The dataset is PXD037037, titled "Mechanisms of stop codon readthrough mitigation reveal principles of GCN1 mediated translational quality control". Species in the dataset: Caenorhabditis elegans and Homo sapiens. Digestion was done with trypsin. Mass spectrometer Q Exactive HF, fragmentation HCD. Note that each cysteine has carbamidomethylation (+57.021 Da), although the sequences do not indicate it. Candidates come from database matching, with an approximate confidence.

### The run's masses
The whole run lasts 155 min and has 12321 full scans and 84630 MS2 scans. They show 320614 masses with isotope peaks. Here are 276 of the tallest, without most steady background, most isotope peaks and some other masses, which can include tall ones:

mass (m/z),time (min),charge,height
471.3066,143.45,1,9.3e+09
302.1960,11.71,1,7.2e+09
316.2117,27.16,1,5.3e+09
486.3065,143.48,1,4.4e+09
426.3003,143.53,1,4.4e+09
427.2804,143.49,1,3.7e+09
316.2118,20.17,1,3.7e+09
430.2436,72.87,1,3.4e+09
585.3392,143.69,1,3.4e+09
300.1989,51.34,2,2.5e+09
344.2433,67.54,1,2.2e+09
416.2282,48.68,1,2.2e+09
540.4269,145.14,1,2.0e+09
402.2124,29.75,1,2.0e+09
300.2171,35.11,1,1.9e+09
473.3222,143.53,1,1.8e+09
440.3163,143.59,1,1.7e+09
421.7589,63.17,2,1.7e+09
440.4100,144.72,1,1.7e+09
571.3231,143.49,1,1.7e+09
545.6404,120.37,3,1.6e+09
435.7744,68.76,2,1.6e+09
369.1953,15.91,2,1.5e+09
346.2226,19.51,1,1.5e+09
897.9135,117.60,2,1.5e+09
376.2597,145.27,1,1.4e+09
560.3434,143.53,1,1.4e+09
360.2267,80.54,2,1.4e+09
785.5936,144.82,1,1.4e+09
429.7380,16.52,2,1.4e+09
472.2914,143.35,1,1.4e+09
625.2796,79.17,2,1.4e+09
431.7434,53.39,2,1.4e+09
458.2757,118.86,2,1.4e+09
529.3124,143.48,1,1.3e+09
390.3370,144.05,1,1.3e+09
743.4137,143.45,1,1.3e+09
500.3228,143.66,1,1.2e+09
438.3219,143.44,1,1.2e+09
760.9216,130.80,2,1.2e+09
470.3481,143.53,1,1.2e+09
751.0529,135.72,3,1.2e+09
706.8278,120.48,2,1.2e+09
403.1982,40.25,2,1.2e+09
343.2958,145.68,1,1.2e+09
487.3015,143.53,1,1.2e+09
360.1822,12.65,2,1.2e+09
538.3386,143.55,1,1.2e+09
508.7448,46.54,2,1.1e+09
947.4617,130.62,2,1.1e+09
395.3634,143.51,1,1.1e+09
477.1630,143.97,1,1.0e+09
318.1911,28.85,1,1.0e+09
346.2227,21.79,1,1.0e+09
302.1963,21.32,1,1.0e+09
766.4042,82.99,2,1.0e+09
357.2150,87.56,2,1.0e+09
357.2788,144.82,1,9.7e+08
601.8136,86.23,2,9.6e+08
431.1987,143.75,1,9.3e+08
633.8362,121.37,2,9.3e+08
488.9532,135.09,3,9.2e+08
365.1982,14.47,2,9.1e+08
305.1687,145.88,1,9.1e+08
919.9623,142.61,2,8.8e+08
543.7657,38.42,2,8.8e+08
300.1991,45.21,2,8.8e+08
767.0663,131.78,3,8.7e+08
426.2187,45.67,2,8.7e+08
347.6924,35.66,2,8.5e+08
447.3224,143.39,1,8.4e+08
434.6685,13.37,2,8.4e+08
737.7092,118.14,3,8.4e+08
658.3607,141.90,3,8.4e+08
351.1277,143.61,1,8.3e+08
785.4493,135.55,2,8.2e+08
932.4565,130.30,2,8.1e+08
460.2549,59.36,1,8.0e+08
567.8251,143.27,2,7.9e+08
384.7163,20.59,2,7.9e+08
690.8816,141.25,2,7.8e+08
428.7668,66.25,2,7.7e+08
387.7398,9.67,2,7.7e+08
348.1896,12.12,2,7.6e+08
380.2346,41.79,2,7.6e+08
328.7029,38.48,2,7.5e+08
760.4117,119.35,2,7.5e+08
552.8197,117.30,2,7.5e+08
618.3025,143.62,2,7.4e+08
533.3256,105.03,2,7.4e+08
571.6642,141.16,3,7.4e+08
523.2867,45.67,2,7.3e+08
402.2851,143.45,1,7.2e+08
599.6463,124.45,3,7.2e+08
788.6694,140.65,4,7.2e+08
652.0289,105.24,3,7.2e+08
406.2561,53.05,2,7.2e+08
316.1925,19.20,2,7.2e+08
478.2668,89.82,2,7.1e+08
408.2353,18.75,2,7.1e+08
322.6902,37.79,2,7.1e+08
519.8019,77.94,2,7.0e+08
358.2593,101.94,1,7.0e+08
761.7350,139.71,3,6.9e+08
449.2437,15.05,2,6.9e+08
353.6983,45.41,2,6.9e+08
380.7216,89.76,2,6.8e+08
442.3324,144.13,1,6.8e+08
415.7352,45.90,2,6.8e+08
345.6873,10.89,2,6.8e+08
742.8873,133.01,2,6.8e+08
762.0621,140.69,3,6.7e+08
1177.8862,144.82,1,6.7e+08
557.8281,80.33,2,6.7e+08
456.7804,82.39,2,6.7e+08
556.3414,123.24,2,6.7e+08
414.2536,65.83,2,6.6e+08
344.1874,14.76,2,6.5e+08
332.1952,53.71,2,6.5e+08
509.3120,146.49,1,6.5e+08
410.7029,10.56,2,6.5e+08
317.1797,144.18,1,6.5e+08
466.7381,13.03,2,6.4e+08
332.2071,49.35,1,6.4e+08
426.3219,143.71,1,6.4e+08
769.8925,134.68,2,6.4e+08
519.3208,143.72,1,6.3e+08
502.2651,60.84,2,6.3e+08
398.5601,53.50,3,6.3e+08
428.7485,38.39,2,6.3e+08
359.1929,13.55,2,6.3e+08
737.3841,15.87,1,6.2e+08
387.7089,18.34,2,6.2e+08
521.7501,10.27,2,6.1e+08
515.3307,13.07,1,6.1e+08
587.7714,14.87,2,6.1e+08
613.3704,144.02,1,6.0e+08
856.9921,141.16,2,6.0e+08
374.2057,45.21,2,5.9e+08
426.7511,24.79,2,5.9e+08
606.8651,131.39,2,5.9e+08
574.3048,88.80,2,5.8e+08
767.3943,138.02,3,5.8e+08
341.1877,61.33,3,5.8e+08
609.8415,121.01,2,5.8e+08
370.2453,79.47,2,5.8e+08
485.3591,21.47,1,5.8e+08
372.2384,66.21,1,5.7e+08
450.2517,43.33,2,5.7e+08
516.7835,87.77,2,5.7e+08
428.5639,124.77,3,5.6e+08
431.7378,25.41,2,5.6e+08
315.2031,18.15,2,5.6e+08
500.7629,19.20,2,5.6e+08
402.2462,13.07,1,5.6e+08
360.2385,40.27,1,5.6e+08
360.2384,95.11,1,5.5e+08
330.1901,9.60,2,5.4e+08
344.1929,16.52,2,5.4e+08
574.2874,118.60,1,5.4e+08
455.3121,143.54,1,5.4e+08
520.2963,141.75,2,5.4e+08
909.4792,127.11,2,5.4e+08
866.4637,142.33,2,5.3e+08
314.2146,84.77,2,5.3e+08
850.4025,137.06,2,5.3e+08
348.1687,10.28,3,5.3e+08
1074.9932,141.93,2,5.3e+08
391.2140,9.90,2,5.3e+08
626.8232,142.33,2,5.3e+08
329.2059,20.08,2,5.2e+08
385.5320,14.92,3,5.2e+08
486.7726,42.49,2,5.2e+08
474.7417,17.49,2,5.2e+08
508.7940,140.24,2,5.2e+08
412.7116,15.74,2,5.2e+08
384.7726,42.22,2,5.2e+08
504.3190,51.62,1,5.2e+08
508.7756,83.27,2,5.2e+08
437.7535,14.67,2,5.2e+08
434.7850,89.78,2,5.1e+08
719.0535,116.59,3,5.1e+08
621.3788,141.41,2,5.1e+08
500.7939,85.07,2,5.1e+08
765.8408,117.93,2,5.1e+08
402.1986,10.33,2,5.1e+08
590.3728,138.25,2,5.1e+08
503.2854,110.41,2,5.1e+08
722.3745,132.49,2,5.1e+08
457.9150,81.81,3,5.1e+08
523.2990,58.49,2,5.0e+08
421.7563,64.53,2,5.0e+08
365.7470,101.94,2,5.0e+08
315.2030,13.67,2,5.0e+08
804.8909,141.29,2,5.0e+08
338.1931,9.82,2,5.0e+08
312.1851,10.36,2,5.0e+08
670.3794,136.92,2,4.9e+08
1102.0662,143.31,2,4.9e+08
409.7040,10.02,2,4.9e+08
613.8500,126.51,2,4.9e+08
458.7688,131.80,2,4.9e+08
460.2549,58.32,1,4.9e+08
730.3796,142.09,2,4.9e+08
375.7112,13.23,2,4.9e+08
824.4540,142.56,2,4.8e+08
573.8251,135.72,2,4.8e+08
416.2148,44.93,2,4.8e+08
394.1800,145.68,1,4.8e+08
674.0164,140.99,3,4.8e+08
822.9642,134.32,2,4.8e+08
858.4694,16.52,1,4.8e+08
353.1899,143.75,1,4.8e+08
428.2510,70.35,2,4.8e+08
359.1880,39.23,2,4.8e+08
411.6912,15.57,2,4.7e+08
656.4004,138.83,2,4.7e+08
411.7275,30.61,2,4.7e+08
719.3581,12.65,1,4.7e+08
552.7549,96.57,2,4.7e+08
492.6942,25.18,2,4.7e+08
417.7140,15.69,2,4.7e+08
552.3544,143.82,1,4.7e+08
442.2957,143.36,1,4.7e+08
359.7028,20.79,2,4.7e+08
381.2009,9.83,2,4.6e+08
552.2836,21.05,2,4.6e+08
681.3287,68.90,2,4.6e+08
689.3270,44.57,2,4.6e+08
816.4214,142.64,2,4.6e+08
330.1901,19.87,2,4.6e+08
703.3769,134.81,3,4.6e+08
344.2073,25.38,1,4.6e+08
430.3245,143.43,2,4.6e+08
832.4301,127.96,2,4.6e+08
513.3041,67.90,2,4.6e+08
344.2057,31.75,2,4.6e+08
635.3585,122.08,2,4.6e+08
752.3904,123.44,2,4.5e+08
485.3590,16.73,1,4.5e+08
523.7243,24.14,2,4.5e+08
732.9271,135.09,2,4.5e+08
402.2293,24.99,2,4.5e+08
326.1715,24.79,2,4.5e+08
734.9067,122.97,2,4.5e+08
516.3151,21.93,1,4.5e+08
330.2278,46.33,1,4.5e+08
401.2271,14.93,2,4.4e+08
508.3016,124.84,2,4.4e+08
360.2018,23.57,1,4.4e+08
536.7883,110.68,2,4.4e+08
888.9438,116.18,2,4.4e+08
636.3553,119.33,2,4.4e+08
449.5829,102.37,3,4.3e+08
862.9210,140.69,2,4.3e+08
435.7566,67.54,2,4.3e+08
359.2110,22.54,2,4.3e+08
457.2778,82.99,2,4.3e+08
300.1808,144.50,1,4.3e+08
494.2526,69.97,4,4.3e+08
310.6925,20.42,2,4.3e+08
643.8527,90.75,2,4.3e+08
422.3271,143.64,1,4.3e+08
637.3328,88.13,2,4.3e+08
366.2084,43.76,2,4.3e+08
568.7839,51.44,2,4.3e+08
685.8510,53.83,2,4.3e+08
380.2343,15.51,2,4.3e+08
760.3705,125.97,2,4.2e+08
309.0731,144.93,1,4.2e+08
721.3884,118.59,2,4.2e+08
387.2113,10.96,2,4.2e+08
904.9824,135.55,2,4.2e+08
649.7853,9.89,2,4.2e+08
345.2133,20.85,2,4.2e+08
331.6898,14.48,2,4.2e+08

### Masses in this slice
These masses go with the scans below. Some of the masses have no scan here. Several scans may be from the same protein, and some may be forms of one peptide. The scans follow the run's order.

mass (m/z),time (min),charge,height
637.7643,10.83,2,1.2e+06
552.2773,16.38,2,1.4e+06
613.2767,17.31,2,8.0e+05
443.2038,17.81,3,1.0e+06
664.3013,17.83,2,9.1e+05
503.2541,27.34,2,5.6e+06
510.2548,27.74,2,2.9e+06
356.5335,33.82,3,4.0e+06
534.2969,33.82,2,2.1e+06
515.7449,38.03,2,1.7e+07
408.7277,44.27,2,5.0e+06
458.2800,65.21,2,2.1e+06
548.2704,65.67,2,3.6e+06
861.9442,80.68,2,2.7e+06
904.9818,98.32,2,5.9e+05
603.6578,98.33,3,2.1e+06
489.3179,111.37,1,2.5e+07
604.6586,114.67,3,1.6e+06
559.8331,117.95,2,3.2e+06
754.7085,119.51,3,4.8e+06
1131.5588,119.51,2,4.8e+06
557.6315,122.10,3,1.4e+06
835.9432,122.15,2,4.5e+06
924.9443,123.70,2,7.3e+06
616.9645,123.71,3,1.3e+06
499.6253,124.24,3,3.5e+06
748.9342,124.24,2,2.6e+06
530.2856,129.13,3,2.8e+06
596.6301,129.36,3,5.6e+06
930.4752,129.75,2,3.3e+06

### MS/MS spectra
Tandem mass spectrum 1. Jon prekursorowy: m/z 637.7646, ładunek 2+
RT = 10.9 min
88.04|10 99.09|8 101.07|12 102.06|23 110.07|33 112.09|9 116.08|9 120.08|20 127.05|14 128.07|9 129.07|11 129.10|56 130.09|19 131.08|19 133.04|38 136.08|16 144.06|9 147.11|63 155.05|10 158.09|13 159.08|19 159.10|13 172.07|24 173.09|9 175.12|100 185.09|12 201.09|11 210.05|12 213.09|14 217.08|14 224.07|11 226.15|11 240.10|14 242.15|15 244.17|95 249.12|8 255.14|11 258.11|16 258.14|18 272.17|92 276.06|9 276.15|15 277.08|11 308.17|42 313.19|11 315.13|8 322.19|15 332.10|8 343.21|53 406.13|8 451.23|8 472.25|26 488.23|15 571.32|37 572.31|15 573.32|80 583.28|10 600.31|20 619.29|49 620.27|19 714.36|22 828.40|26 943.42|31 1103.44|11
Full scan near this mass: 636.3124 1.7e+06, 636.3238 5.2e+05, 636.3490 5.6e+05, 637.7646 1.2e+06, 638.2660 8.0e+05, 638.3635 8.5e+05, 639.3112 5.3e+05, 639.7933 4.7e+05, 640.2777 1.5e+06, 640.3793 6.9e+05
What each peak is: 88.04 -> immonium D, 101.07 -> immonium Q, 102.06 -> immonium E, 112.09 -> immonium R-NH3, 133.04 -> immonium C(cam), 155.05 -> b(2)-NH3, 158.09 -> y(1)-NH3, 172.07 -> b(2), 175.12 -> y(1), 255.14 -> y(2)-NH3, 272.17 -> y(2), 332.10 -> b(3), 343.21 -> y(3), 472.25 -> y(4), 583.28 -> y(5)-NH3, 600.31 -> y(5), 714.36 -> y(6), 828.40 -> y(7), 943.42 -> y(8), 1103.44 -> y(9)
Peptide: GNCDNNQEAPR
Est. probability: 99%
Source protein: Fibronectin type-III domain-containing protein (let-805, Q9UB28)

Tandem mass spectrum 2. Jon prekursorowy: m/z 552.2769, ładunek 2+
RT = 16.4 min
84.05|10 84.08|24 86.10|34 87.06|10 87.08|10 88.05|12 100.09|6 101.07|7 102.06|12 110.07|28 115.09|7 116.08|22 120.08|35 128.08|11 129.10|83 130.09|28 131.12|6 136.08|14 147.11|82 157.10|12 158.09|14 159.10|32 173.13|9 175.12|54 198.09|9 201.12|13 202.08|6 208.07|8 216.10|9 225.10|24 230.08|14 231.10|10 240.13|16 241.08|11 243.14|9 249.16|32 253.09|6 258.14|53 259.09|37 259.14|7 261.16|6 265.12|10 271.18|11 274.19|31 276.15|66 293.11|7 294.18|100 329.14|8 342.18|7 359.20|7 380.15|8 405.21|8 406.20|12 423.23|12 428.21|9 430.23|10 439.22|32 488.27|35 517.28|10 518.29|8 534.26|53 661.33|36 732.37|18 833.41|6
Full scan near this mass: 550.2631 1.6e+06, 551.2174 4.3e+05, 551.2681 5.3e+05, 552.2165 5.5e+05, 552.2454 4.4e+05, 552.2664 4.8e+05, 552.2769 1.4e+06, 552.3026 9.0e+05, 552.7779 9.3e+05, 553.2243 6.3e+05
What each peak is: 87.06 -> immonium N, 129.10 -> a(2), 157.10 -> b(2), 158.09 -> y(1)-NH3, 175.12 -> y(1), 243.14 -> a(3), 342.18 -> y(3)-NH3, 359.20 -> y(3), 517.28 -> y(5), 661.33 -> y(7), 732.37 -> y(8), 833.41 -> y(9)
Peptide: GVNTAGSGTPSR
Est. probability: 99%
Source protein: Fibronectin type-III domain-containing protein (let-805, Q9UB28)

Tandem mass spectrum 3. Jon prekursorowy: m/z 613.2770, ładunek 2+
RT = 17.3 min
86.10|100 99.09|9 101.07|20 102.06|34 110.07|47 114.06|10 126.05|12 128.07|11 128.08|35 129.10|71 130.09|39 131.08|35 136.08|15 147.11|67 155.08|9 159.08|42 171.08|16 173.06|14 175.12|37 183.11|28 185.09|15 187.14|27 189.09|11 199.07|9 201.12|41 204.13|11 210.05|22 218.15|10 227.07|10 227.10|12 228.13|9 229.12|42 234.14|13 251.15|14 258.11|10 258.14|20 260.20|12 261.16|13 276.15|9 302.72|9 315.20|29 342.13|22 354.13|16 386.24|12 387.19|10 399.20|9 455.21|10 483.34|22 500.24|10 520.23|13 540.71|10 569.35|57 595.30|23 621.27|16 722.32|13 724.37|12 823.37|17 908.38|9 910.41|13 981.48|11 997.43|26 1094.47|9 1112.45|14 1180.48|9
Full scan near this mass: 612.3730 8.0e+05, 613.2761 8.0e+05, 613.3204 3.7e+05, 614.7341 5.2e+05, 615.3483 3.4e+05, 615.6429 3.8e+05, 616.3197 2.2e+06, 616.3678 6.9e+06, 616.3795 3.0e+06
What each peak is: 86.10 -> immonium L/I, 102.06 -> immonium E, 129.10 -> y(1)-H2O, 130.09 -> y(1)-NH3, 147.11 -> y(1), 201.12 -> a(2), 229.12 -> b(2), 258.14 -> y(2)-H2O, 276.15 -> y(2), 387.19 -> y(3)-H2O, 520.23 -> y(4), 621.27 -> y(5), 722.32 -> y(6), 823.37 -> y(7), 910.41 -> y(8), 997.43 -> y(9), 1112.45 -> y(10)
Peptide: LDSSTTTDEEK
Est. probability: 99%
Source protein: RING finger protein nhl-1 (nhl-1, Q03601)

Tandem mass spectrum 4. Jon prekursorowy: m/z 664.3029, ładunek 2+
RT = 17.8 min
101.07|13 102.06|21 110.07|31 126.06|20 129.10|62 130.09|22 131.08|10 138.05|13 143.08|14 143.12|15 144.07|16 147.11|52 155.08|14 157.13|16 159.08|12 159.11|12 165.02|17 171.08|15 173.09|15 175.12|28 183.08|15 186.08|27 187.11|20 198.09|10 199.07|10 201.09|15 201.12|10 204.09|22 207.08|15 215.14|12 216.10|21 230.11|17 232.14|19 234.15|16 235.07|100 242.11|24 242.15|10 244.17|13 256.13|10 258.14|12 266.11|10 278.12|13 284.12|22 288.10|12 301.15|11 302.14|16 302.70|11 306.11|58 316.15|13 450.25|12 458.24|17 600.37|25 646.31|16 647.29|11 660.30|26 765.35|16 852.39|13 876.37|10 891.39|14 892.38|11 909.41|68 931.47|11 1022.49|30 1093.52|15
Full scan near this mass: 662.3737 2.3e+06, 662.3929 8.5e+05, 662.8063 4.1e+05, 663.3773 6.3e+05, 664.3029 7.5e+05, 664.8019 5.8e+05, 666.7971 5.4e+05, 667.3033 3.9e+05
What each peak is: 110.07 -> immonium H, 129.10 -> y(1)-H2O, 130.09 -> y(1)-NH3, 147.11 -> y(1), 171.08 -> b(2)-CH4SO, 207.08 -> a(2), 234.15 -> y(2), 235.07 -> b(2), 242.11 -> b(3)-CH4SO, 242.15 -> internal AIG, 258.14 -> internal IGS, 278.12 -> a(3), 288.10 -> b(3)-H2O, 306.11 -> b(3), 458.24 -> y(4), 765.35 -> y(7), 852.39 -> y(8), 891.39 -> y(9)-H2O, 892.38 -> y(9)-NH3, 909.41 -> y(9), 1022.49 -> y(10), 1093.52 -> y(11)
Peptide: M[+15.9949]SAIGSGSYHSSK
Est. probability: 99%
Source protein: Peptidase A1 domain-containing protein (asp-2, Q86NE0)

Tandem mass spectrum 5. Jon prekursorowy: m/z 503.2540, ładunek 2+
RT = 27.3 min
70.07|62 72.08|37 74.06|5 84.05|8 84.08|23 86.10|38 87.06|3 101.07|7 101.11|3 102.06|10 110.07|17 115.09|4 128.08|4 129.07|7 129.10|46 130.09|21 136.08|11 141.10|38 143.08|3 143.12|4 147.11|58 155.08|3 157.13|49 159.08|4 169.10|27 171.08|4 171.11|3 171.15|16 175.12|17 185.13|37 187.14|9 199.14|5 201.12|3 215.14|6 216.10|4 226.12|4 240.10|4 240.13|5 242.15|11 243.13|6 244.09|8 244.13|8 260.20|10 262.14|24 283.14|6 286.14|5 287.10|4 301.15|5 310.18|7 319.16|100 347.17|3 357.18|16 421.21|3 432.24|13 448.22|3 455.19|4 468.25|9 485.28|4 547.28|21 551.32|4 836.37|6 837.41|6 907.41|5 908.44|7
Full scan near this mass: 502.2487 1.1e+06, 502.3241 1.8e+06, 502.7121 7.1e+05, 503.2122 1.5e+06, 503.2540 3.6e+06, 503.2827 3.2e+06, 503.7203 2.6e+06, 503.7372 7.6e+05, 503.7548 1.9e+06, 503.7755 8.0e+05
What each peak is: 70.07 -> immonium P, 84.05 -> immonium Q-NH3, 84.08 -> immonium K-NH3, 86.10 -> immonium L/I, 87.06 -> immonium N, 101.07 -> immonium Q, 101.11 -> immonium K, 129.10 -> y(1)-H2O, 130.09 -> y(1)-NH3, 136.08 -> immonium Y, 141.10 -> a(2), 147.11 -> y(1), 169.10 -> b(2), 283.14 -> b(3), 286.14 -> internal GDI, 287.10 -> internal NGD, 310.18 -> y(2), 357.18 -> internal DIQ, 421.21 -> y(3)-NH3, 455.19 -> b(5), 551.32 -> y(4), 837.41 -> y(7), 908.44 -> y(8)
Peptide: PANGDIQYK
Est. probability: 99%
Source protein: Transmembrane 9 superfamily member (CELE_ZK858.6, B3WFW5)

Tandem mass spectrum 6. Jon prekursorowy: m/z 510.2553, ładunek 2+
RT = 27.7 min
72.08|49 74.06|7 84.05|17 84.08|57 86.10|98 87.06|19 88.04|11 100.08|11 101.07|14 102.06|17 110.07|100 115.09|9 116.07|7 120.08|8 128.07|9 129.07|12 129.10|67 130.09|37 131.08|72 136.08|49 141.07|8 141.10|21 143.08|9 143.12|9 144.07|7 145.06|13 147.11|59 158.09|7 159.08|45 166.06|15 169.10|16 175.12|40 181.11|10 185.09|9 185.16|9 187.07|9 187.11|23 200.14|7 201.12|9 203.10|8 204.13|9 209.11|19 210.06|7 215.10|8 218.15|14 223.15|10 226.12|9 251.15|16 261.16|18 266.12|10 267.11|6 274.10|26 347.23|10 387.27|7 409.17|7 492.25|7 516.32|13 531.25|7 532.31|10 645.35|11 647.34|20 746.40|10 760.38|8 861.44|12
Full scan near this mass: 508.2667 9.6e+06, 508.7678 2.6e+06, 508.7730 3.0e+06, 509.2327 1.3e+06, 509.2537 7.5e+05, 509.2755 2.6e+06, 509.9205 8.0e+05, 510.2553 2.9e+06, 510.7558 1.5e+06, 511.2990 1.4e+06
What each peak is: 72.08 -> immonium V, 84.05 -> immonium Q-NH3, 84.08 -> immonium K-NH3, 86.10 -> immonium L/I, 88.04 -> immonium D, 101.07 -> immonium Q, 129.10 -> y(1)-H2O, 130.09 -> y(1)-NH3, 131.08 -> a(2), 141.07 -> b(2)-H2O, 147.11 -> y(1), 159.08 -> b(2), 274.10 -> b(3), 347.23 -> y(3), 532.31 -> y(5), 647.34 -> y(6), 746.40 -> y(7), 861.44 -> y(8)
Peptide: SADVDGQSIK
Est. probability: 99%
Source protein: Fibronectin type-III domain-containing protein (let-805, Q9UB28)

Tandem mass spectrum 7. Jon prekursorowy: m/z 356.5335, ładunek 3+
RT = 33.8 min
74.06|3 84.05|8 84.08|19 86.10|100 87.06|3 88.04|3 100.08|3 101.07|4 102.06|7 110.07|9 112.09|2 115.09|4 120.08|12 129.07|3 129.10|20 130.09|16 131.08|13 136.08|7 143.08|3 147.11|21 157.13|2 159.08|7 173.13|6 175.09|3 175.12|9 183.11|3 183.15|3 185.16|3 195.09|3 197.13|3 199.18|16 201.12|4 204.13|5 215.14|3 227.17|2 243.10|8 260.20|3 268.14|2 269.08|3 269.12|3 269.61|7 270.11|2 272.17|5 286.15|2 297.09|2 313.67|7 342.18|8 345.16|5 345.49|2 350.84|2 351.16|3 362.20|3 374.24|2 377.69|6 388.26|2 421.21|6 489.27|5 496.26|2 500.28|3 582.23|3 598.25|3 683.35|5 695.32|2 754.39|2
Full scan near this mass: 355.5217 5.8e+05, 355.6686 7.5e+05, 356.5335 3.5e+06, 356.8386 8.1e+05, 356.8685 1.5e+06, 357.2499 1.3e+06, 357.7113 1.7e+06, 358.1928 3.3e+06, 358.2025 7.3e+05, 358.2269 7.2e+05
What each peak is: 74.06 -> y(1)^2, 84.08 -> immonium K-NH3, 86.10 -> immonium L/I, 87.06 -> immonium N, 88.04 -> immonium D, 101.07 -> internal AG-CO, 110.07 -> immonium H, 129.07 -> internal AG, 129.10 -> y(1)-H2O, 130.09 -> y(1)-NH3, 131.08 -> internal SA-CO, 147.11 -> y(1), 159.08 -> internal SA, 173.13 -> internal LS-CO, 183.11 -> internal LS-H2O, 195.09 -> internal GH, 199.18 -> a(2), 201.12 -> internal LS, 227.17 -> b(2), 260.20 -> y(2), 313.67 -> y(5)^2, 342.18 -> y(6)^2, 374.24 -> y(3), 377.69 -> y(7)^2, 421.21 -> y(8)^2, 489.27 -> y(4), 683.35 -> y(6), 754.39 -> y(7)
Peptide: LLSAGHDNLK
Est. probability: 99%
Source protein: Fibronectin type-III domain-containing protein (let-805, Q9UB28)

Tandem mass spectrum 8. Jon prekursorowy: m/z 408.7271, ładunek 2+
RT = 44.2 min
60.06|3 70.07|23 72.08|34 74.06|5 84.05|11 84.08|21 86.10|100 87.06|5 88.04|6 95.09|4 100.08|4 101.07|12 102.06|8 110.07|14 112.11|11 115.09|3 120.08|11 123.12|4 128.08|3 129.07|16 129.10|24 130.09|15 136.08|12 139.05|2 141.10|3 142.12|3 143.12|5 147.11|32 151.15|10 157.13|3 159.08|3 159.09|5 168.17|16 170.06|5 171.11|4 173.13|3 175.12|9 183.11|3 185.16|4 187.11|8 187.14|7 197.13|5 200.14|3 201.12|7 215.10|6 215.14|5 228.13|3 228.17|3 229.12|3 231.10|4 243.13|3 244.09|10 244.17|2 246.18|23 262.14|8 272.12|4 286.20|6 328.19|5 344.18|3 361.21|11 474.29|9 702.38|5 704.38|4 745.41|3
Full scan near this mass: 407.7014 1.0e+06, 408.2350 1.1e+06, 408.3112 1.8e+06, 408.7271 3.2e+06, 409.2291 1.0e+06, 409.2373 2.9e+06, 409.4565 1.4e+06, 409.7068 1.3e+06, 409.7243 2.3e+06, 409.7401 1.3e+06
What each peak is: 72.08 -> immonium V, 84.08 -> immonium K-NH3, 86.10 -> immonium L/I, 88.04 -> immonium D, 101.07 -> a(2), 129.07 -> b(2), 129.10 -> y(1)-H2O, 130.09 -> y(1)-NH3, 147.11 -> y(1), 187.11 -> internal DV-CO, 201.12 -> internal ID-CO, 215.10 -> internal DV, 228.17 -> y(2)-H2O, 229.12 -> internal ID, 244.09 -> b(3), 246.18 -> y(2), 272.12 -> internal GDV, 328.19 -> internal DVI, 344.18 -> y(3)-NH3, 361.21 -> y(3), 474.29 -> y(4), 745.41 -> y(7)
Peptide: AGDVIDVK
Est. probability: 99%
Source protein: Transmembrane 9 superfamily member (CELE_ZK858.6, B3WFW5)

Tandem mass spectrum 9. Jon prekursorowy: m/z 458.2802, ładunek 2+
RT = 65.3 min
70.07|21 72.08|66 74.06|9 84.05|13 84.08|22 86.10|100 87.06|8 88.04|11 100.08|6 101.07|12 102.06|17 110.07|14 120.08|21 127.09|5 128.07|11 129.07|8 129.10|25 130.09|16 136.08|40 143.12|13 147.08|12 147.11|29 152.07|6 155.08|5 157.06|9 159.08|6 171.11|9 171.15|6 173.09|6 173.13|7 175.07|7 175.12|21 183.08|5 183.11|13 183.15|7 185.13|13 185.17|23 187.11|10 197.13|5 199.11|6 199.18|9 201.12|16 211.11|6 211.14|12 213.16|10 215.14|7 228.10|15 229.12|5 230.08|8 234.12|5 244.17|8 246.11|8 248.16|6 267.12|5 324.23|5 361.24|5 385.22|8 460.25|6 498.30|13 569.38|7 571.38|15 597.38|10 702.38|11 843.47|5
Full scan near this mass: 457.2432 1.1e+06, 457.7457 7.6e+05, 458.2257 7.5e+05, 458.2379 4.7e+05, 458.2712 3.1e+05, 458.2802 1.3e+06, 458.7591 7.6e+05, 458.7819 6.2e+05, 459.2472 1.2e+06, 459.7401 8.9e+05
What each peak is: 70.07 -> immonium P, 72.08 -> immonium V, 74.06 -> immonium T, 84.08 -> immonium K-NH3, 86.10 -> immonium L/I, 129.10 -> y(1)-H2O, 130.09 -> y(1)-NH3, 147.08 -> a(2), 147.11 -> y(1), 157.06 -> b(2)-H2O, 175.07 -> b(2), 228.10 -> b(3)-H2O, 246.11 -> b(3), 248.16 -> y(2), 324.23 -> internal PII, 361.24 -> y(3), 571.38 -> y(5)
Peptide: SSAVPIITK
Est. probability: 85%
Source protein: Condensin complex subunit capg-1 (capg-1, G5EFJ4)

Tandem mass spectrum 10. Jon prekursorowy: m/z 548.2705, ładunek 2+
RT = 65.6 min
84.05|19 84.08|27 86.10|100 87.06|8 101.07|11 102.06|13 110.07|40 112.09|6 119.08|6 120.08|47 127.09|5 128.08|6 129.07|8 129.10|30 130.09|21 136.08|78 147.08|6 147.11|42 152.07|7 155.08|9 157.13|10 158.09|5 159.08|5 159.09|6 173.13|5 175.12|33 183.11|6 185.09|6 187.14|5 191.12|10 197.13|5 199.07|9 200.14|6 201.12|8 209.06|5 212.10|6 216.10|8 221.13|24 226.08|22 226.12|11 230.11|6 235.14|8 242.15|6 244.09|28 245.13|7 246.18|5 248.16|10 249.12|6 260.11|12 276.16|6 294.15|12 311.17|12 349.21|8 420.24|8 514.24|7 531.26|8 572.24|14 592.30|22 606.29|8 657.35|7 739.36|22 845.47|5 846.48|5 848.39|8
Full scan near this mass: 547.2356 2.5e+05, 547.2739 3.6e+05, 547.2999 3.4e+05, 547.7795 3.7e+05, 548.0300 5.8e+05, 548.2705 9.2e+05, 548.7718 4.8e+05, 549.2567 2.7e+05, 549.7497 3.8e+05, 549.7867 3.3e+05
What each peak is: 84.05 -> immonium E-H2O, 84.08 -> immonium K-NH3, 86.10 -> immonium L/I, 87.06 -> immonium N, 102.06 -> a(1), 120.08 -> immonium F, 129.10 -> y(1)-H2O, 130.09 -> y(1)-NH3, 147.11 -> y(1), 216.10 -> a(2), 226.08 -> b(2)-H2O, 244.09 -> b(2), 248.16 -> y(2), 349.21 -> y(3), 420.24 -> y(4), 592.30 -> y(6), 739.36 -> y(7), 848.39 -> b(8)
Peptide: ENIFGDATTK
Est. probability: 99%
Source protein: Protein kinase C-like 2 (pkc-2, P90980)

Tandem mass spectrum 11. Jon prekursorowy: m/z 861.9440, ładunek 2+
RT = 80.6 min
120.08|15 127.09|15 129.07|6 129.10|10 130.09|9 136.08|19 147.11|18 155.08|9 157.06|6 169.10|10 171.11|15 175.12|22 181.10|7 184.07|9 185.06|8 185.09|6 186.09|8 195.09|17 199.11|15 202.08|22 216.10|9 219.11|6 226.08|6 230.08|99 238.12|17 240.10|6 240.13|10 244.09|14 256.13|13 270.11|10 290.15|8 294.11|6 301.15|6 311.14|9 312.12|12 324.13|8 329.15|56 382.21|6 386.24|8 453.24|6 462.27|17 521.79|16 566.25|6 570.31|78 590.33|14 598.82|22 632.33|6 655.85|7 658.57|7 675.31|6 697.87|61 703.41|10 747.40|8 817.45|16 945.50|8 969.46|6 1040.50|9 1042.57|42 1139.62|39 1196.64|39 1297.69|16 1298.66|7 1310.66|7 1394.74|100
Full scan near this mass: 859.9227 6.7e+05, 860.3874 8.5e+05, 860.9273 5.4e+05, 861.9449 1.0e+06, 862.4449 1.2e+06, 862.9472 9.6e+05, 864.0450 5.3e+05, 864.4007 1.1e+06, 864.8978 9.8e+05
What each peak is: 127.09 -> internal GP-CO, 155.08 -> internal GP, 171.11 -> internal PT-CO, 175.12 -> y(1), 181.10 -> internal PT-H2O, 199.11 -> internal PT, 202.08 -> a(2), 216.10 -> internal QS, 230.08 -> b(2), 238.12 -> internal PTG-H2O, 256.13 -> internal PTG, 301.15 -> a(3), 311.14 -> b(3)-H2O, 312.12 -> b(3)-NH3, 329.15 -> b(3), 453.24 -> internal PQNL, 462.27 -> y(4), 521.79 -> y(9)^2, 566.25 -> b(6)-H2O, 570.31 -> y(10)^2, 590.33 -> y(5), 598.82 -> y(11)^2, 697.87 -> y(13)^2, 703.41 -> y(6), 817.45 -> y(7), 1042.57 -> y(9), 1139.62 -> y(10), 1196.64 -> y(11), 1297.69 -> y(12), 1394.74 -> y(13)
Peptide: NDVPTGPPQNLQSTVR
Est. probability: 99%
Source protein: Fibronectin type-III domain-containing protein (let-805, Q9UB28)

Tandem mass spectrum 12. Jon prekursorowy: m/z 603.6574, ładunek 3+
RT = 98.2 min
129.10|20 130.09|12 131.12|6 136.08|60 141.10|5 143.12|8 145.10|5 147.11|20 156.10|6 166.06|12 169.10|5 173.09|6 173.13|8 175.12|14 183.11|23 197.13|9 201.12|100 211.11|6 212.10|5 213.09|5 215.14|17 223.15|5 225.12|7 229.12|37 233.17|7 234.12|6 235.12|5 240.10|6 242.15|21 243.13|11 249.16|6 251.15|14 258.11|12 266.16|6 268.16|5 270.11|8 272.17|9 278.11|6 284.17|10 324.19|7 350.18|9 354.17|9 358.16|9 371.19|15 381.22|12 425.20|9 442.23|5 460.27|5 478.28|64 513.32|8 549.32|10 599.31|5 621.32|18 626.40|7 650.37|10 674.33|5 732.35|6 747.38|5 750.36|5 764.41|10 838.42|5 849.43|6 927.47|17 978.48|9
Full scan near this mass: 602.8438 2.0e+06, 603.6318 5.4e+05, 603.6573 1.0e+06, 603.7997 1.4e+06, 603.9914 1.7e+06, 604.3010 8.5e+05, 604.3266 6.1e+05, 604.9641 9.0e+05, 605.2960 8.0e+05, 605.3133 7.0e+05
What each peak is: 129.10 -> y(1)-H2O, 130.09 -> y(1)-NH3, 136.08 -> immonium Y, 141.10 -> internal AP-CO, 145.10 -> internal TA-CO, 147.11 -> y(1), 169.10 -> internal AP, 173.09 -> internal TA, 201.12 -> a(2), 211.11 -> b(2)-H2O, 215.14 -> internal EI-CO, 225.12 -> internal EI-H2O, 229.12 -> b(2), 235.12 -> internal PH, 240.10 -> internal QE-H2O, 242.15 -> internal LQ, 243.13 -> internal EI, 258.11 -> internal QE, 266.16 -> y(2)-H2O, 278.11 -> internal YN, 284.17 -> y(2), 324.19 -> b(3)-H2O, 371.19 -> internal LQE, 381.22 -> y(3), 442.23 -> internal QEIA, 460.27 -> y(4)-H2O, 478.28 -> y(4), 549.32 -> y(5), 599.31 -> b(5), 650.37 -> y(6), 747.38 -> y(7)-NH3, 764.41 -> y(7), 927.47 -> y(8)
Peptide: EVLQEIAVYNTAPPHK
Est. probability: 99%
Source protein: General transcription factor IIF subunit 2 (gtf-2f2, Q8MYM8)

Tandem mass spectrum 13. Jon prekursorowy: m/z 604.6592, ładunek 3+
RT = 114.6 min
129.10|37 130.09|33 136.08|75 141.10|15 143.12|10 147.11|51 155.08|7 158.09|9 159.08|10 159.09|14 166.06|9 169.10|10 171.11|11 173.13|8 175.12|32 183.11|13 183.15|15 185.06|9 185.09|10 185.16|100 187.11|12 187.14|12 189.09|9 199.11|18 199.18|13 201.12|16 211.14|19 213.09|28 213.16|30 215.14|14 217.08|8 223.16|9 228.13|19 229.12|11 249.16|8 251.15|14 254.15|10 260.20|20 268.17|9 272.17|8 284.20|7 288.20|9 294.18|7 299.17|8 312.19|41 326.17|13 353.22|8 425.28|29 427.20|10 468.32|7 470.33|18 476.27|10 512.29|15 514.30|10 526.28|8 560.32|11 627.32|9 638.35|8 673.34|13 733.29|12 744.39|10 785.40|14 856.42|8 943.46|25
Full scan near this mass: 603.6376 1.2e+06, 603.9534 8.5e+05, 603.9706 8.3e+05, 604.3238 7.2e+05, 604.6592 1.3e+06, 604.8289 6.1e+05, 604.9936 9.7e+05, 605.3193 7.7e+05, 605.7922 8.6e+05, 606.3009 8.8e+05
What each peak is: 158.09 -> y(1)-NH3, 175.12 -> y(1), 185.16 -> a(2), 213.16 -> b(2), 288.20 -> y(2), 299.17 -> y(5)-H2O^2, 514.30 -> y(4), 627.32 -> b(6), 744.39 -> y(6)
Peptide: VIGENNEVLVETPEIR at M+1
Est. probability: 70%
Source protein: Fibronectin type-III domain-containing protein (let-805, Q9UB28), if the peptide is right

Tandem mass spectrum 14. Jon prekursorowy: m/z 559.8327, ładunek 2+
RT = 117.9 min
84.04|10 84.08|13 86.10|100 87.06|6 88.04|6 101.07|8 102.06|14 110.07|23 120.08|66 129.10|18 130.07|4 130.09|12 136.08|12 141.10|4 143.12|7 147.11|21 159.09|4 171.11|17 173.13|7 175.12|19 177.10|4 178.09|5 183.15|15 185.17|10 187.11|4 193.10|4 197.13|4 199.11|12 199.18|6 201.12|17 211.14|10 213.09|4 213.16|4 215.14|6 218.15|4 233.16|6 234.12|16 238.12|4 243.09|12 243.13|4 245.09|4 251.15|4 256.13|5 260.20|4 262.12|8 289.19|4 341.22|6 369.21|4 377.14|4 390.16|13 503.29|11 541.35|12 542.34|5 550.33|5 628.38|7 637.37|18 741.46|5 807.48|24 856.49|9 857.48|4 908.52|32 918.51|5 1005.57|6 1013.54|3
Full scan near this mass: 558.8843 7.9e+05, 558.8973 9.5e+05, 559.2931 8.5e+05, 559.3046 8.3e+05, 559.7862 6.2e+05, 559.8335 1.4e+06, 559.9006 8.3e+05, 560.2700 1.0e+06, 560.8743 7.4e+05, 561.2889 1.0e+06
What each peak is: 86.10 -> immonium L/I, 136.08 -> immonium Y, 175.12 -> y(1), 183.15 -> a(2), 211.14 -> b(2), 238.12 -> internal PTG-H2O, 256.13 -> internal PTG, 341.22 -> a(4), 369.21 -> b(4), 503.29 -> y(9)^2, 550.33 -> y(4), 637.37 -> y(5), 807.48 -> y(7), 908.52 -> y(8), 1005.57 -> y(9)
Peptide: LPTGISYLVR
Est. probability: 99%
Source protein: Fibronectin type-III domain-containing protein (let-805, Q9UB28)

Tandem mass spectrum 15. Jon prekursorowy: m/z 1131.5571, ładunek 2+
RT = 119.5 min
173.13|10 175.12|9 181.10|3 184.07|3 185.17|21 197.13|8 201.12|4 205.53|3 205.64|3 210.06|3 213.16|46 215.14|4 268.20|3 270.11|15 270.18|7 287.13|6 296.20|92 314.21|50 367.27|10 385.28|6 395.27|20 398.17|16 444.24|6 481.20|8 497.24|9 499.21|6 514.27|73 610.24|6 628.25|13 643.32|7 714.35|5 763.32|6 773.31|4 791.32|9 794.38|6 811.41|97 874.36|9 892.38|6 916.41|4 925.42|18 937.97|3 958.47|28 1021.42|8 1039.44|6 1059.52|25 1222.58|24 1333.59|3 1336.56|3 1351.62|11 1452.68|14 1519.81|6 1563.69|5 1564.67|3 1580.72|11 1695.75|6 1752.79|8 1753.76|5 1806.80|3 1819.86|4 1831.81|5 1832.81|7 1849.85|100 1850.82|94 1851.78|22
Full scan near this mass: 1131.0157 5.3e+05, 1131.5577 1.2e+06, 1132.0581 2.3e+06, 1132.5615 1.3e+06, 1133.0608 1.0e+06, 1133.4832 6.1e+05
What each peak is: 173.13 -> internal TV-CO, 175.12 -> y(1), 185.17 -> a(2), 197.13 -> internal VP, 201.12 -> internal TV, 213.16 -> b(2), 215.14 -> internal LT, 270.11 -> internal PGD, 296.20 -> b(3)-H2O, 314.21 -> b(3), 395.27 -> b(4)-H2O, 398.17 -> internal PGDQ, 497.24 -> y(4)-NH3, 499.21 -> internal PGDQT, 514.27 -> y(4), 628.25 -> internal PGDQTE, 643.32 -> y(5), 714.35 -> y(6), 794.38 -> y(7)-NH3, 811.41 -> y(7), 916.41 -> y(16)-H2O^2, 925.42 -> y(16)^2, 958.47 -> y(8), 1059.52 -> y(9), 1222.58 -> y(10), 1351.62 -> y(11), 1452.68 -> y(12), 1580.72 -> y(13), 1695.75 -> y(14), 1752.79 -> y(15), 1831.81 -> y(16)-H2O, 1832.81 -> y(16)-NH3, 1849.85 -> y(16)
Peptide: VLTVPGDQTEYTFPAEPNQR
Est. probability: 99%
Source protein: Fibronectin type-III domain-containing protein (let-805, Q9UB28)

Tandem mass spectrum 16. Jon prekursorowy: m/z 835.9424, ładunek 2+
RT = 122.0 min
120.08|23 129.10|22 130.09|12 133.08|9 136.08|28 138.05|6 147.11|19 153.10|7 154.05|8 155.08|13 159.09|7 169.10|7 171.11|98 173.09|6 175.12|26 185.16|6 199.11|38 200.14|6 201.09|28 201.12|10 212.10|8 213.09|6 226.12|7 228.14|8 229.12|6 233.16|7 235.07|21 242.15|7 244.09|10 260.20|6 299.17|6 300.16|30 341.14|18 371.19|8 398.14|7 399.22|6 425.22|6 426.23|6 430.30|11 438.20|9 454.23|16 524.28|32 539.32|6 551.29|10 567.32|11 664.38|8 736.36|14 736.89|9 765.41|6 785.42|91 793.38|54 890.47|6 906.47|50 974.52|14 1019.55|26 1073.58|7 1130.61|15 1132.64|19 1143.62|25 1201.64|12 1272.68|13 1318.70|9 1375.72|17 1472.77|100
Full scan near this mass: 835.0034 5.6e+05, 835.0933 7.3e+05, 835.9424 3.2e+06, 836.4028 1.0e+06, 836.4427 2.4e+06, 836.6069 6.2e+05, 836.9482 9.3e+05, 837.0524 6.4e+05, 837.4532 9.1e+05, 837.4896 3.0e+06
What each peak is: 136.08 -> immonium Y, 155.08 -> internal PG, 171.11 -> a(2), 175.12 -> y(1), 199.11 -> b(2), 212.10 -> internal PGG, 213.09 -> internal PD, 244.09 -> internal GGE, 300.16 -> internal GEL, 341.14 -> internal PGGE, 425.22 -> y(3), 438.20 -> internal PPGGE, 454.23 -> internal PGGEL, 524.28 -> y(4), 567.32 -> internal PGGELI, 736.36 -> y(6), 736.89 -> y(14)^2, 785.42 -> y(15)^2, 793.38 -> y(7), 906.47 -> y(8), 1019.55 -> y(9), 1132.64 -> y(10), 1318.70 -> y(12), 1375.72 -> y(13), 1472.77 -> y(14)
Peptide: TPPGGELIIGPDVSYR
Est. probability: 99%
Source protein: Fibronectin type-III domain-containing protein (let-805, Q9UB28)

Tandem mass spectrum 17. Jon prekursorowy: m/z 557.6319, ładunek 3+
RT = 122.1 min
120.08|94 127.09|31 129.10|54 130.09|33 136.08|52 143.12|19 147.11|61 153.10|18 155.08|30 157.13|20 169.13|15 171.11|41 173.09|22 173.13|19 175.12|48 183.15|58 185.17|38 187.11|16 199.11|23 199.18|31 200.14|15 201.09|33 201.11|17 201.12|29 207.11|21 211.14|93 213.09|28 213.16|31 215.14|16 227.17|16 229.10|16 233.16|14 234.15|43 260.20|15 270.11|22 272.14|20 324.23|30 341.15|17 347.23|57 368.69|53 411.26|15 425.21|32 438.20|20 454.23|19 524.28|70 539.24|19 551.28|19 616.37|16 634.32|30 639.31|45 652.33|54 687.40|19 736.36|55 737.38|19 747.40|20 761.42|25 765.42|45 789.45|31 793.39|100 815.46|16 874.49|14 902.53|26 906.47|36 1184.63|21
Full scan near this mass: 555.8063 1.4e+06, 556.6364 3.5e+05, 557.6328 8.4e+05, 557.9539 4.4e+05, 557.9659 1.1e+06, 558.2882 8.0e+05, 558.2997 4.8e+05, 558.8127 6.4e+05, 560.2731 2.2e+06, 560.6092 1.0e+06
Same neutral mass as scan 16, at another charge and at about the same time. Shared peaks include scan 16's b(2), y(1), y(3), y(4), y(6), y(7) and y(8).
What each peak is: 136.08 -> immonium Y, 171.11 -> a(2), 175.12 -> y(1), 199.11 -> b(2), 270.11 -> internal GPD, 341.15 -> internal PGGE, 368.69 -> y(6)^2, 425.21 -> y(3), 438.20 -> internal PPGGE, 454.23 -> internal PGGEL, 524.28 -> y(4), 539.24 -> b(6), 551.28 -> internal PPGGEL, 634.32 -> b(7)-H2O, 639.31 -> y(5), 652.33 -> b(7), 736.36 -> y(6), 747.40 -> b(8)-H2O, 765.42 -> b(8), 793.39 -> y(7), 906.47 -> y(8)
Peptide: TPPGGELIIGPDVSYR
Est. probability: 99%
Source protein: Fibronectin type-III domain-containing protein (let-805, Q9UB28)

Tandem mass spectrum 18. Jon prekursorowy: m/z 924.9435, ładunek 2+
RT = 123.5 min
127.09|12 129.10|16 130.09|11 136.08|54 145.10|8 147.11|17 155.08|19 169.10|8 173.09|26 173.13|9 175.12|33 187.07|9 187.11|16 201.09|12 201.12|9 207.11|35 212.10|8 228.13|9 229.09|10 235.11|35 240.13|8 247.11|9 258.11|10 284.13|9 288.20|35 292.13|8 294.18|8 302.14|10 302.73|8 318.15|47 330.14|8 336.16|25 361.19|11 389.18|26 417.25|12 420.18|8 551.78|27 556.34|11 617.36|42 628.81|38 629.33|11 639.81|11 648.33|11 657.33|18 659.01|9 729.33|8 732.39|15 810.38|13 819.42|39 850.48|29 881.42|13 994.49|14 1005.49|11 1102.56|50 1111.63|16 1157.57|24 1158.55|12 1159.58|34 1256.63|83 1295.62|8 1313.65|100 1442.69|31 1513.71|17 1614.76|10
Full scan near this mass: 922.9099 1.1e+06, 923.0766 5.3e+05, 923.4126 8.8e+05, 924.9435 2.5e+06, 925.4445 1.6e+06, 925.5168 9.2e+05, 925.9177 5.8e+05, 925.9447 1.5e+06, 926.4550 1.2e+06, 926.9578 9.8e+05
What each peak is: 127.09 -> internal GP-CO, 136.08 -> immonium Y, 145.10 -> internal TA-CO, 155.08 -> internal GP, 173.09 -> internal TA, 173.13 -> internal SL-CO, 175.12 -> y(1), 187.07 -> internal EG, 201.09 -> internal AE, 201.12 -> internal SL, 207.11 -> a(2), 212.10 -> internal GPG, 235.11 -> b(2), 258.11 -> internal AEG, 288.20 -> y(2), 302.14 -> internal TAE, 318.15 -> b(3)-H2O, 336.16 -> b(3), 389.18 -> b(4)-H2O, 417.25 -> y(3), 551.78 -> y(9)^2, 617.36 -> y(5), 628.81 -> y(11)^2, 648.33 -> y(12)-H2O^2, 657.33 -> y(12)^2, 729.33 -> b(8)-H2O, 732.39 -> y(6), 819.42 -> y(7), 1005.49 -> y(8), 1102.56 -> y(9), 1159.58 -> y(10), 1256.63 -> y(11), 1295.62 -> y(12)-H2O, 1313.65 -> y(12), 1442.69 -> y(13), 1513.71 -> y(14), 1614.76 -> y(15)
Peptide: AYTAEGPGPWSDSLEIR
Est. probability: 99%
Source protein: Fibronectin type-III domain-containing protein (let-805, Q9UB28)

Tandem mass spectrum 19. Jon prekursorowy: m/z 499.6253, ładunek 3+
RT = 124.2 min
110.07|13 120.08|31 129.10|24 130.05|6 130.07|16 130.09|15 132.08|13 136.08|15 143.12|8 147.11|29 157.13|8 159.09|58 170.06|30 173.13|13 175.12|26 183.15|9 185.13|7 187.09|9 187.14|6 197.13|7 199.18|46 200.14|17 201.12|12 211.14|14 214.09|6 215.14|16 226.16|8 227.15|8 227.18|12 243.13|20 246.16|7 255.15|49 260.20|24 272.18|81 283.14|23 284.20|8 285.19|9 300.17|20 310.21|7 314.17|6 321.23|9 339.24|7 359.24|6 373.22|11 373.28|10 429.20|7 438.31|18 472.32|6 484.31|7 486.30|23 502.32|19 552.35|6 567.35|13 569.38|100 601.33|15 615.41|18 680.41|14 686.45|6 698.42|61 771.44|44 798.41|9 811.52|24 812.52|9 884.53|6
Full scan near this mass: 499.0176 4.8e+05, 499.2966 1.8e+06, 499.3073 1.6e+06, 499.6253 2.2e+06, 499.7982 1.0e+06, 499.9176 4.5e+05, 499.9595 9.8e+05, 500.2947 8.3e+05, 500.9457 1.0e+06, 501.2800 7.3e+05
What each peak is: 129.10 -> y(1)-H2O, 130.09 -> y(1)-NH3, 147.11 -> y(1), 187.14 -> y(3)^2, 211.14 -> b(4)-NH3^2, 226.16 -> b(2), 260.20 -> y(2), 321.23 -> b(3)-H2O, 339.24 -> b(3), 373.28 -> y(3), 438.31 -> b(4), 484.31 -> y(4)-H2O, 502.32 -> y(4), 567.35 -> b(5), 615.41 -> y(5), 686.45 -> y(6)
Peptide: KPLVEEDALEILK
Est. probability: 99%
Source protein: Condensin complex subunit capg-1 (capg-1, G5EFJ4)
Likely also present: LLGIDIPTR, 2+, precursor 499.31. Ions: 175.12 -> y(1), 227.18 -> b(2), 284.20 -> b(3), 373.22 -> y(3), 486.30 -> y(4), 601.33 -> y(5), 771.44 -> y(7), 884.53 -> y(8)

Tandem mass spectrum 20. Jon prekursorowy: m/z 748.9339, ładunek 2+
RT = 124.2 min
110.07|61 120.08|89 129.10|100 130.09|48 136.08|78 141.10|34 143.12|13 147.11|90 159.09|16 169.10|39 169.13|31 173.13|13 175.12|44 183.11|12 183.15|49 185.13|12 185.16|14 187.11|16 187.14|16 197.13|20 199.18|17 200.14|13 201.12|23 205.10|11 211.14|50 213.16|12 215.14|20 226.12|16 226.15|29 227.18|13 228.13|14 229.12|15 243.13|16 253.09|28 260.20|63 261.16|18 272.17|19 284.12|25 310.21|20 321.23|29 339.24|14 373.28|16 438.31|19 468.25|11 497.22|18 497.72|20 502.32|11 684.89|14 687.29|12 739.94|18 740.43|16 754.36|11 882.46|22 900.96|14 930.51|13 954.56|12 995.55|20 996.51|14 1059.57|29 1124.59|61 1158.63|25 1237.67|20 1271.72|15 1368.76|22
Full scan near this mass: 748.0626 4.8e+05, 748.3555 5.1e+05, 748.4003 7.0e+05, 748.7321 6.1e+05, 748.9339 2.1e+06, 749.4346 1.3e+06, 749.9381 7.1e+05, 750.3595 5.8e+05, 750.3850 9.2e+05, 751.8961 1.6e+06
Same neutral mass as scan 19, at another charge and at about the same time. Recurring here: scan 19's b(2), b(3), b(4), y(1), y(2), y(3) and y(4).
What each peak is: 129.10 -> y(1)-H2O, 130.09 -> y(1)-NH3, 147.11 -> y(1), 226.15 -> b(2), 260.20 -> y(2), 310.21 -> internal PLV, 321.23 -> b(3)-H2O, 339.24 -> b(3), 373.28 -> y(3), 438.31 -> b(4), 502.32 -> y(4), 684.89 -> y(12)^2, 739.94 -> precursor-H2O^2, 740.43 -> precursor-NH3^2, 882.46 -> b(8), 930.51 -> y(8), 995.55 -> b(9), 1059.57 -> y(9), 1124.59 -> b(10), 1158.63 -> y(10), 1237.67 -> b(11), 1271.72 -> y(11), 1368.76 -> y(12)
Peptide: KPLVEEDALEILK
Est. probability: 99%
Source protein: Condensin complex subunit capg-1 (capg-1, G5EFJ4)

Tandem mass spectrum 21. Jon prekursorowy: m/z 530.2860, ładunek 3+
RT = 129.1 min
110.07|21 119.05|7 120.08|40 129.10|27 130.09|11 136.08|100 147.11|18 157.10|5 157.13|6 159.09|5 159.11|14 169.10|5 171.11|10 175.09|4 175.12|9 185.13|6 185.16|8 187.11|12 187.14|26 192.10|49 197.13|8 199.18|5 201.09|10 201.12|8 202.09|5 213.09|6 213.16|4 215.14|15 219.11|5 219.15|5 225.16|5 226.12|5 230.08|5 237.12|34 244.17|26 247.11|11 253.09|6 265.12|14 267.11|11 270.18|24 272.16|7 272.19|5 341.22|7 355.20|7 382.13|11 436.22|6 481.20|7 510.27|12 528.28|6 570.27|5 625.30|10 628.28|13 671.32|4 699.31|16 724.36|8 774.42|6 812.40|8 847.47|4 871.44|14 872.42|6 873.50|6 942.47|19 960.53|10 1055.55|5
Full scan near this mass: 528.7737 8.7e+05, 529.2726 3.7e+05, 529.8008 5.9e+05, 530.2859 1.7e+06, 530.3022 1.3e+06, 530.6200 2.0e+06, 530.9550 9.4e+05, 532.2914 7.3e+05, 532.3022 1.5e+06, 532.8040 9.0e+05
What each peak is: 110.07 -> immonium H, 120.08 -> immonium F, 129.10 -> y(1)-H2O, 130.09 -> y(1)-NH3, 136.08 -> immonium Y, 147.11 -> y(1), 157.10 -> internal GV, 157.13 -> internal IA-CO, 171.11 -> internal IG, 185.13 -> internal IA, 185.16 -> internal VI-CO, 187.11 -> y(3)^2, 187.14 -> internal TI-CO, 197.13 -> internal TI-H2O, 213.16 -> internal VI, 215.14 -> internal TI, 219.11 -> internal AF, 237.12 -> a(2), 244.17 -> y(2), 247.11 -> b(2)-H2O, 253.09 -> internal DH, 265.12 -> b(2), 267.11 -> internal HE, 270.18 -> internal IGV, 341.22 -> internal GVIA, 355.20 -> y(3)-H2O, 382.13 -> internal DHE, 436.22 -> y(7)^2, 481.20 -> internal VDHE, 510.27 -> y(4), 528.28 -> y(9)^2, 625.30 -> y(5), 724.36 -> y(6), 847.47 -> b(8)-H2O, 871.44 -> y(7), 942.47 -> y(8), 1055.55 -> y(9)
Peptide: YTIGVIAFVDHEPK
Est. probability: 99%
Source protein: Fibronectin type-III domain-containing protein (let-805, Q9UB28)

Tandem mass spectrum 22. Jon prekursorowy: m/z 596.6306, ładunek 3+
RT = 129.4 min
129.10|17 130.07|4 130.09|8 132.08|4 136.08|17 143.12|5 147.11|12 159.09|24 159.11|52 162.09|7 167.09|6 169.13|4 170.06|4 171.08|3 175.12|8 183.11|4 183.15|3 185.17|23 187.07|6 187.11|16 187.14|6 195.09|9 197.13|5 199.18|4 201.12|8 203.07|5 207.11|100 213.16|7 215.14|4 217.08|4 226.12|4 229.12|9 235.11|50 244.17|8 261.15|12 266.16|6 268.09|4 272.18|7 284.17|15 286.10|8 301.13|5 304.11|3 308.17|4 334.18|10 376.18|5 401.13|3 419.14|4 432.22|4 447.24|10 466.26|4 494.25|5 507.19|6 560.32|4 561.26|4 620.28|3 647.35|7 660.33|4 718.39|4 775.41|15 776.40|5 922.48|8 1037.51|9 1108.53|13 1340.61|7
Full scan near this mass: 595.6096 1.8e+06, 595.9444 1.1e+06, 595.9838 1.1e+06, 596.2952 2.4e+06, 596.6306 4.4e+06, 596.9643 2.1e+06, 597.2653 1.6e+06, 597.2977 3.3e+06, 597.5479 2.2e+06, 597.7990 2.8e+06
What each peak is: 129.10 -> y(1)-H2O, 130.09 -> y(1)-NH3, 136.08 -> immonium Y, 147.11 -> y(1), 159.09 -> immonium W, 159.11 -> a(2), 187.11 -> b(2), 261.15 -> y(2), 308.17 -> internal IGH, 376.18 -> y(3), 494.25 -> internal WIGH, 507.19 -> internal PYMD, 620.28 -> internal PYMDI, 1108.53 -> y(9)
Peptide: SVWIGHPYMDIIDNK
Est. probability: 90%
Source protein: NadR/Ttd14 AAA domain-containing protein (unc-132, O01619)

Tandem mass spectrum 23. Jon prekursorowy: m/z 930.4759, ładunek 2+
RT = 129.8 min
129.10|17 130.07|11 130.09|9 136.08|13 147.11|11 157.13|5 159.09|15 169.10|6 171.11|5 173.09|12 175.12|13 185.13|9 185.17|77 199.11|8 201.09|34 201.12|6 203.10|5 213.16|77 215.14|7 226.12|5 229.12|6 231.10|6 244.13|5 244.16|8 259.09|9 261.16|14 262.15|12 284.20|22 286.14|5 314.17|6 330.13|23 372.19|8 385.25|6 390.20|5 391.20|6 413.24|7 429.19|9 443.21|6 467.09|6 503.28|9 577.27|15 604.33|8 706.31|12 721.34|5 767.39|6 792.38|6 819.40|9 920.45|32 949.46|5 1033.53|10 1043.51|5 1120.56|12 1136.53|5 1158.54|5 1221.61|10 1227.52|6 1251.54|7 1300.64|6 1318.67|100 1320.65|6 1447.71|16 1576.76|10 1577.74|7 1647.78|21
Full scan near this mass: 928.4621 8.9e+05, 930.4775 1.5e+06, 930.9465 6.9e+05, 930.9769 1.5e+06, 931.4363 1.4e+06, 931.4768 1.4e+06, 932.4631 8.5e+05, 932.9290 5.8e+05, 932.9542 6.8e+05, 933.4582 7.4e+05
What each peak is: 157.13 -> internal IA-CO, 159.09 -> immonium W, 171.11 -> internal PT-CO, 173.09 -> internal AE-CO, 175.12 -> y(1), 185.13 -> internal IA, 185.17 -> a(2), 199.11 -> internal PT, 201.09 -> internal AE, 201.12 -> internal SI, 213.16 -> b(2), 215.14 -> internal IT, 231.10 -> internal EE-CO, 259.09 -> internal EE, 262.15 -> y(2), 284.20 -> b(3), 286.14 -> internal PTS, 314.17 -> internal IAE, 330.13 -> internal AEE, 385.25 -> a(4), 391.20 -> y(3), 413.24 -> b(4), 443.21 -> internal IAEE, 577.27 -> y(4), 706.31 -> y(5), 819.40 -> y(6), 920.45 -> y(7), 1033.53 -> y(8), 1120.56 -> y(9), 1221.61 -> y(10), 1300.64 -> y(11)-H2O, 1318.67 -> y(11), 1447.71 -> y(12), 1576.76 -> y(13), 1647.78 -> y(14)
Peptide: VIAEEPTSITIEWESR
Est. probability: 99%
Source protein: Fibronectin type-III domain-containing protein (let-805, Q9UB28)

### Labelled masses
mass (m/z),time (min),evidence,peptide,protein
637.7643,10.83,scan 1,GNCDNNQEAPR,let-805
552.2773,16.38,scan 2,GVNTAGSGTPSR,let-805
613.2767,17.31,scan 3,LDSSTTTDEEK,nhl-1
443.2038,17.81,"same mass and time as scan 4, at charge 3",M[+15.9949]SAIGSGSYHSSK,asp-2
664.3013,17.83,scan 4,M[+15.9949]SAIGSGSYHSSK,asp-2
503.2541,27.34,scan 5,PANGDIQYK,Transmembrane 9 superfamily member (B3WFW5)
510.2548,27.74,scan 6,SADVDGQSIK,let-805
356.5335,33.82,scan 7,LLSAGHDNLK,let-805
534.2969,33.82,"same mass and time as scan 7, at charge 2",LLSAGHDNLK,let-805
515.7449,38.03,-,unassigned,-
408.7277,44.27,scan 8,AGDVIDVK,Transmembrane 9 superfamily member (B3WFW5)
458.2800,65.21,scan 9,SSAVPIITK,capg-1
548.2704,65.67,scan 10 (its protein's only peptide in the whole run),ENIFGDATTK,pkc-2 (rests on one peptide)
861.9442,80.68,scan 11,NDVPTGPPQNLQSTVR,let-805
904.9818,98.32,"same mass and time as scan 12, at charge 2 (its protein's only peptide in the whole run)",EVLQEIAVYNTAPPHK,gtf-2f2 (rests on one peptide)
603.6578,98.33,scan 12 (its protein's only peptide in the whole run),EVLQEIAVYNTAPPHK,gtf-2f2 (rests on one peptide)
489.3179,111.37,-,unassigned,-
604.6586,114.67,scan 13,VIGENNEVLVETPEIR at M+1 (uncertain),"let-805, if the peptide is right"
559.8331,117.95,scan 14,LPTGISYLVR,let-805
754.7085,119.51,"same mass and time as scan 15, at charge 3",VLTVPGDQTEYTFPAEPNQR,let-805
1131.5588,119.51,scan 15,VLTVPGDQTEYTFPAEPNQR,let-805
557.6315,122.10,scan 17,TPPGGELIIGPDVSYR,let-805
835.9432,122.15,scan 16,TPPGGELIIGPDVSYR,let-805
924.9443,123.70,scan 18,AYTAEGPGPWSDSLEIR,let-805
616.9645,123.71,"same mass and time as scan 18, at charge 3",AYTAEGPGPWSDSLEIR,let-805
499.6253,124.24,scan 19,KPLVEEDALEILK,capg-1
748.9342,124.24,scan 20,KPLVEEDALEILK,capg-1
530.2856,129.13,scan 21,YTIGVIAFVDHEPK,let-805
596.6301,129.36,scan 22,SVWIGHPYMDIIDNK,unc-132
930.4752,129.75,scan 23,VIAEEPTSITIEWESR,let-805

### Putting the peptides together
- Scans 1, 2, 6, 7, 11, 14, 15, 16, 17, 18, 21 and 23: 11 peptides of Fibronectin type-III domain-containing protein (let-805, Q9UB28). These scans cover residues 99-108, 304-317, 445-454, 849-860, 1094-1109, 1341-1351, 1722-1737, 1862-1881, 3140-3155, 3220-3236 and 3364-3373 of its 4450 residues. Scan 13 may belong here too.
- Scans 5 and 8: 2 peptides of Transmembrane 9 superfamily member (CELE_ZK858.6, B3WFW5). These scans cover residues 71-78 and 101-109 of its 656 residues.
- Scans 9, 19 and 20: 2 peptides of Condensin complex subunit capg-1 (capg-1, G5EFJ4). These scans cover residues 470-478 and 1102-1114 of its 1153 residues.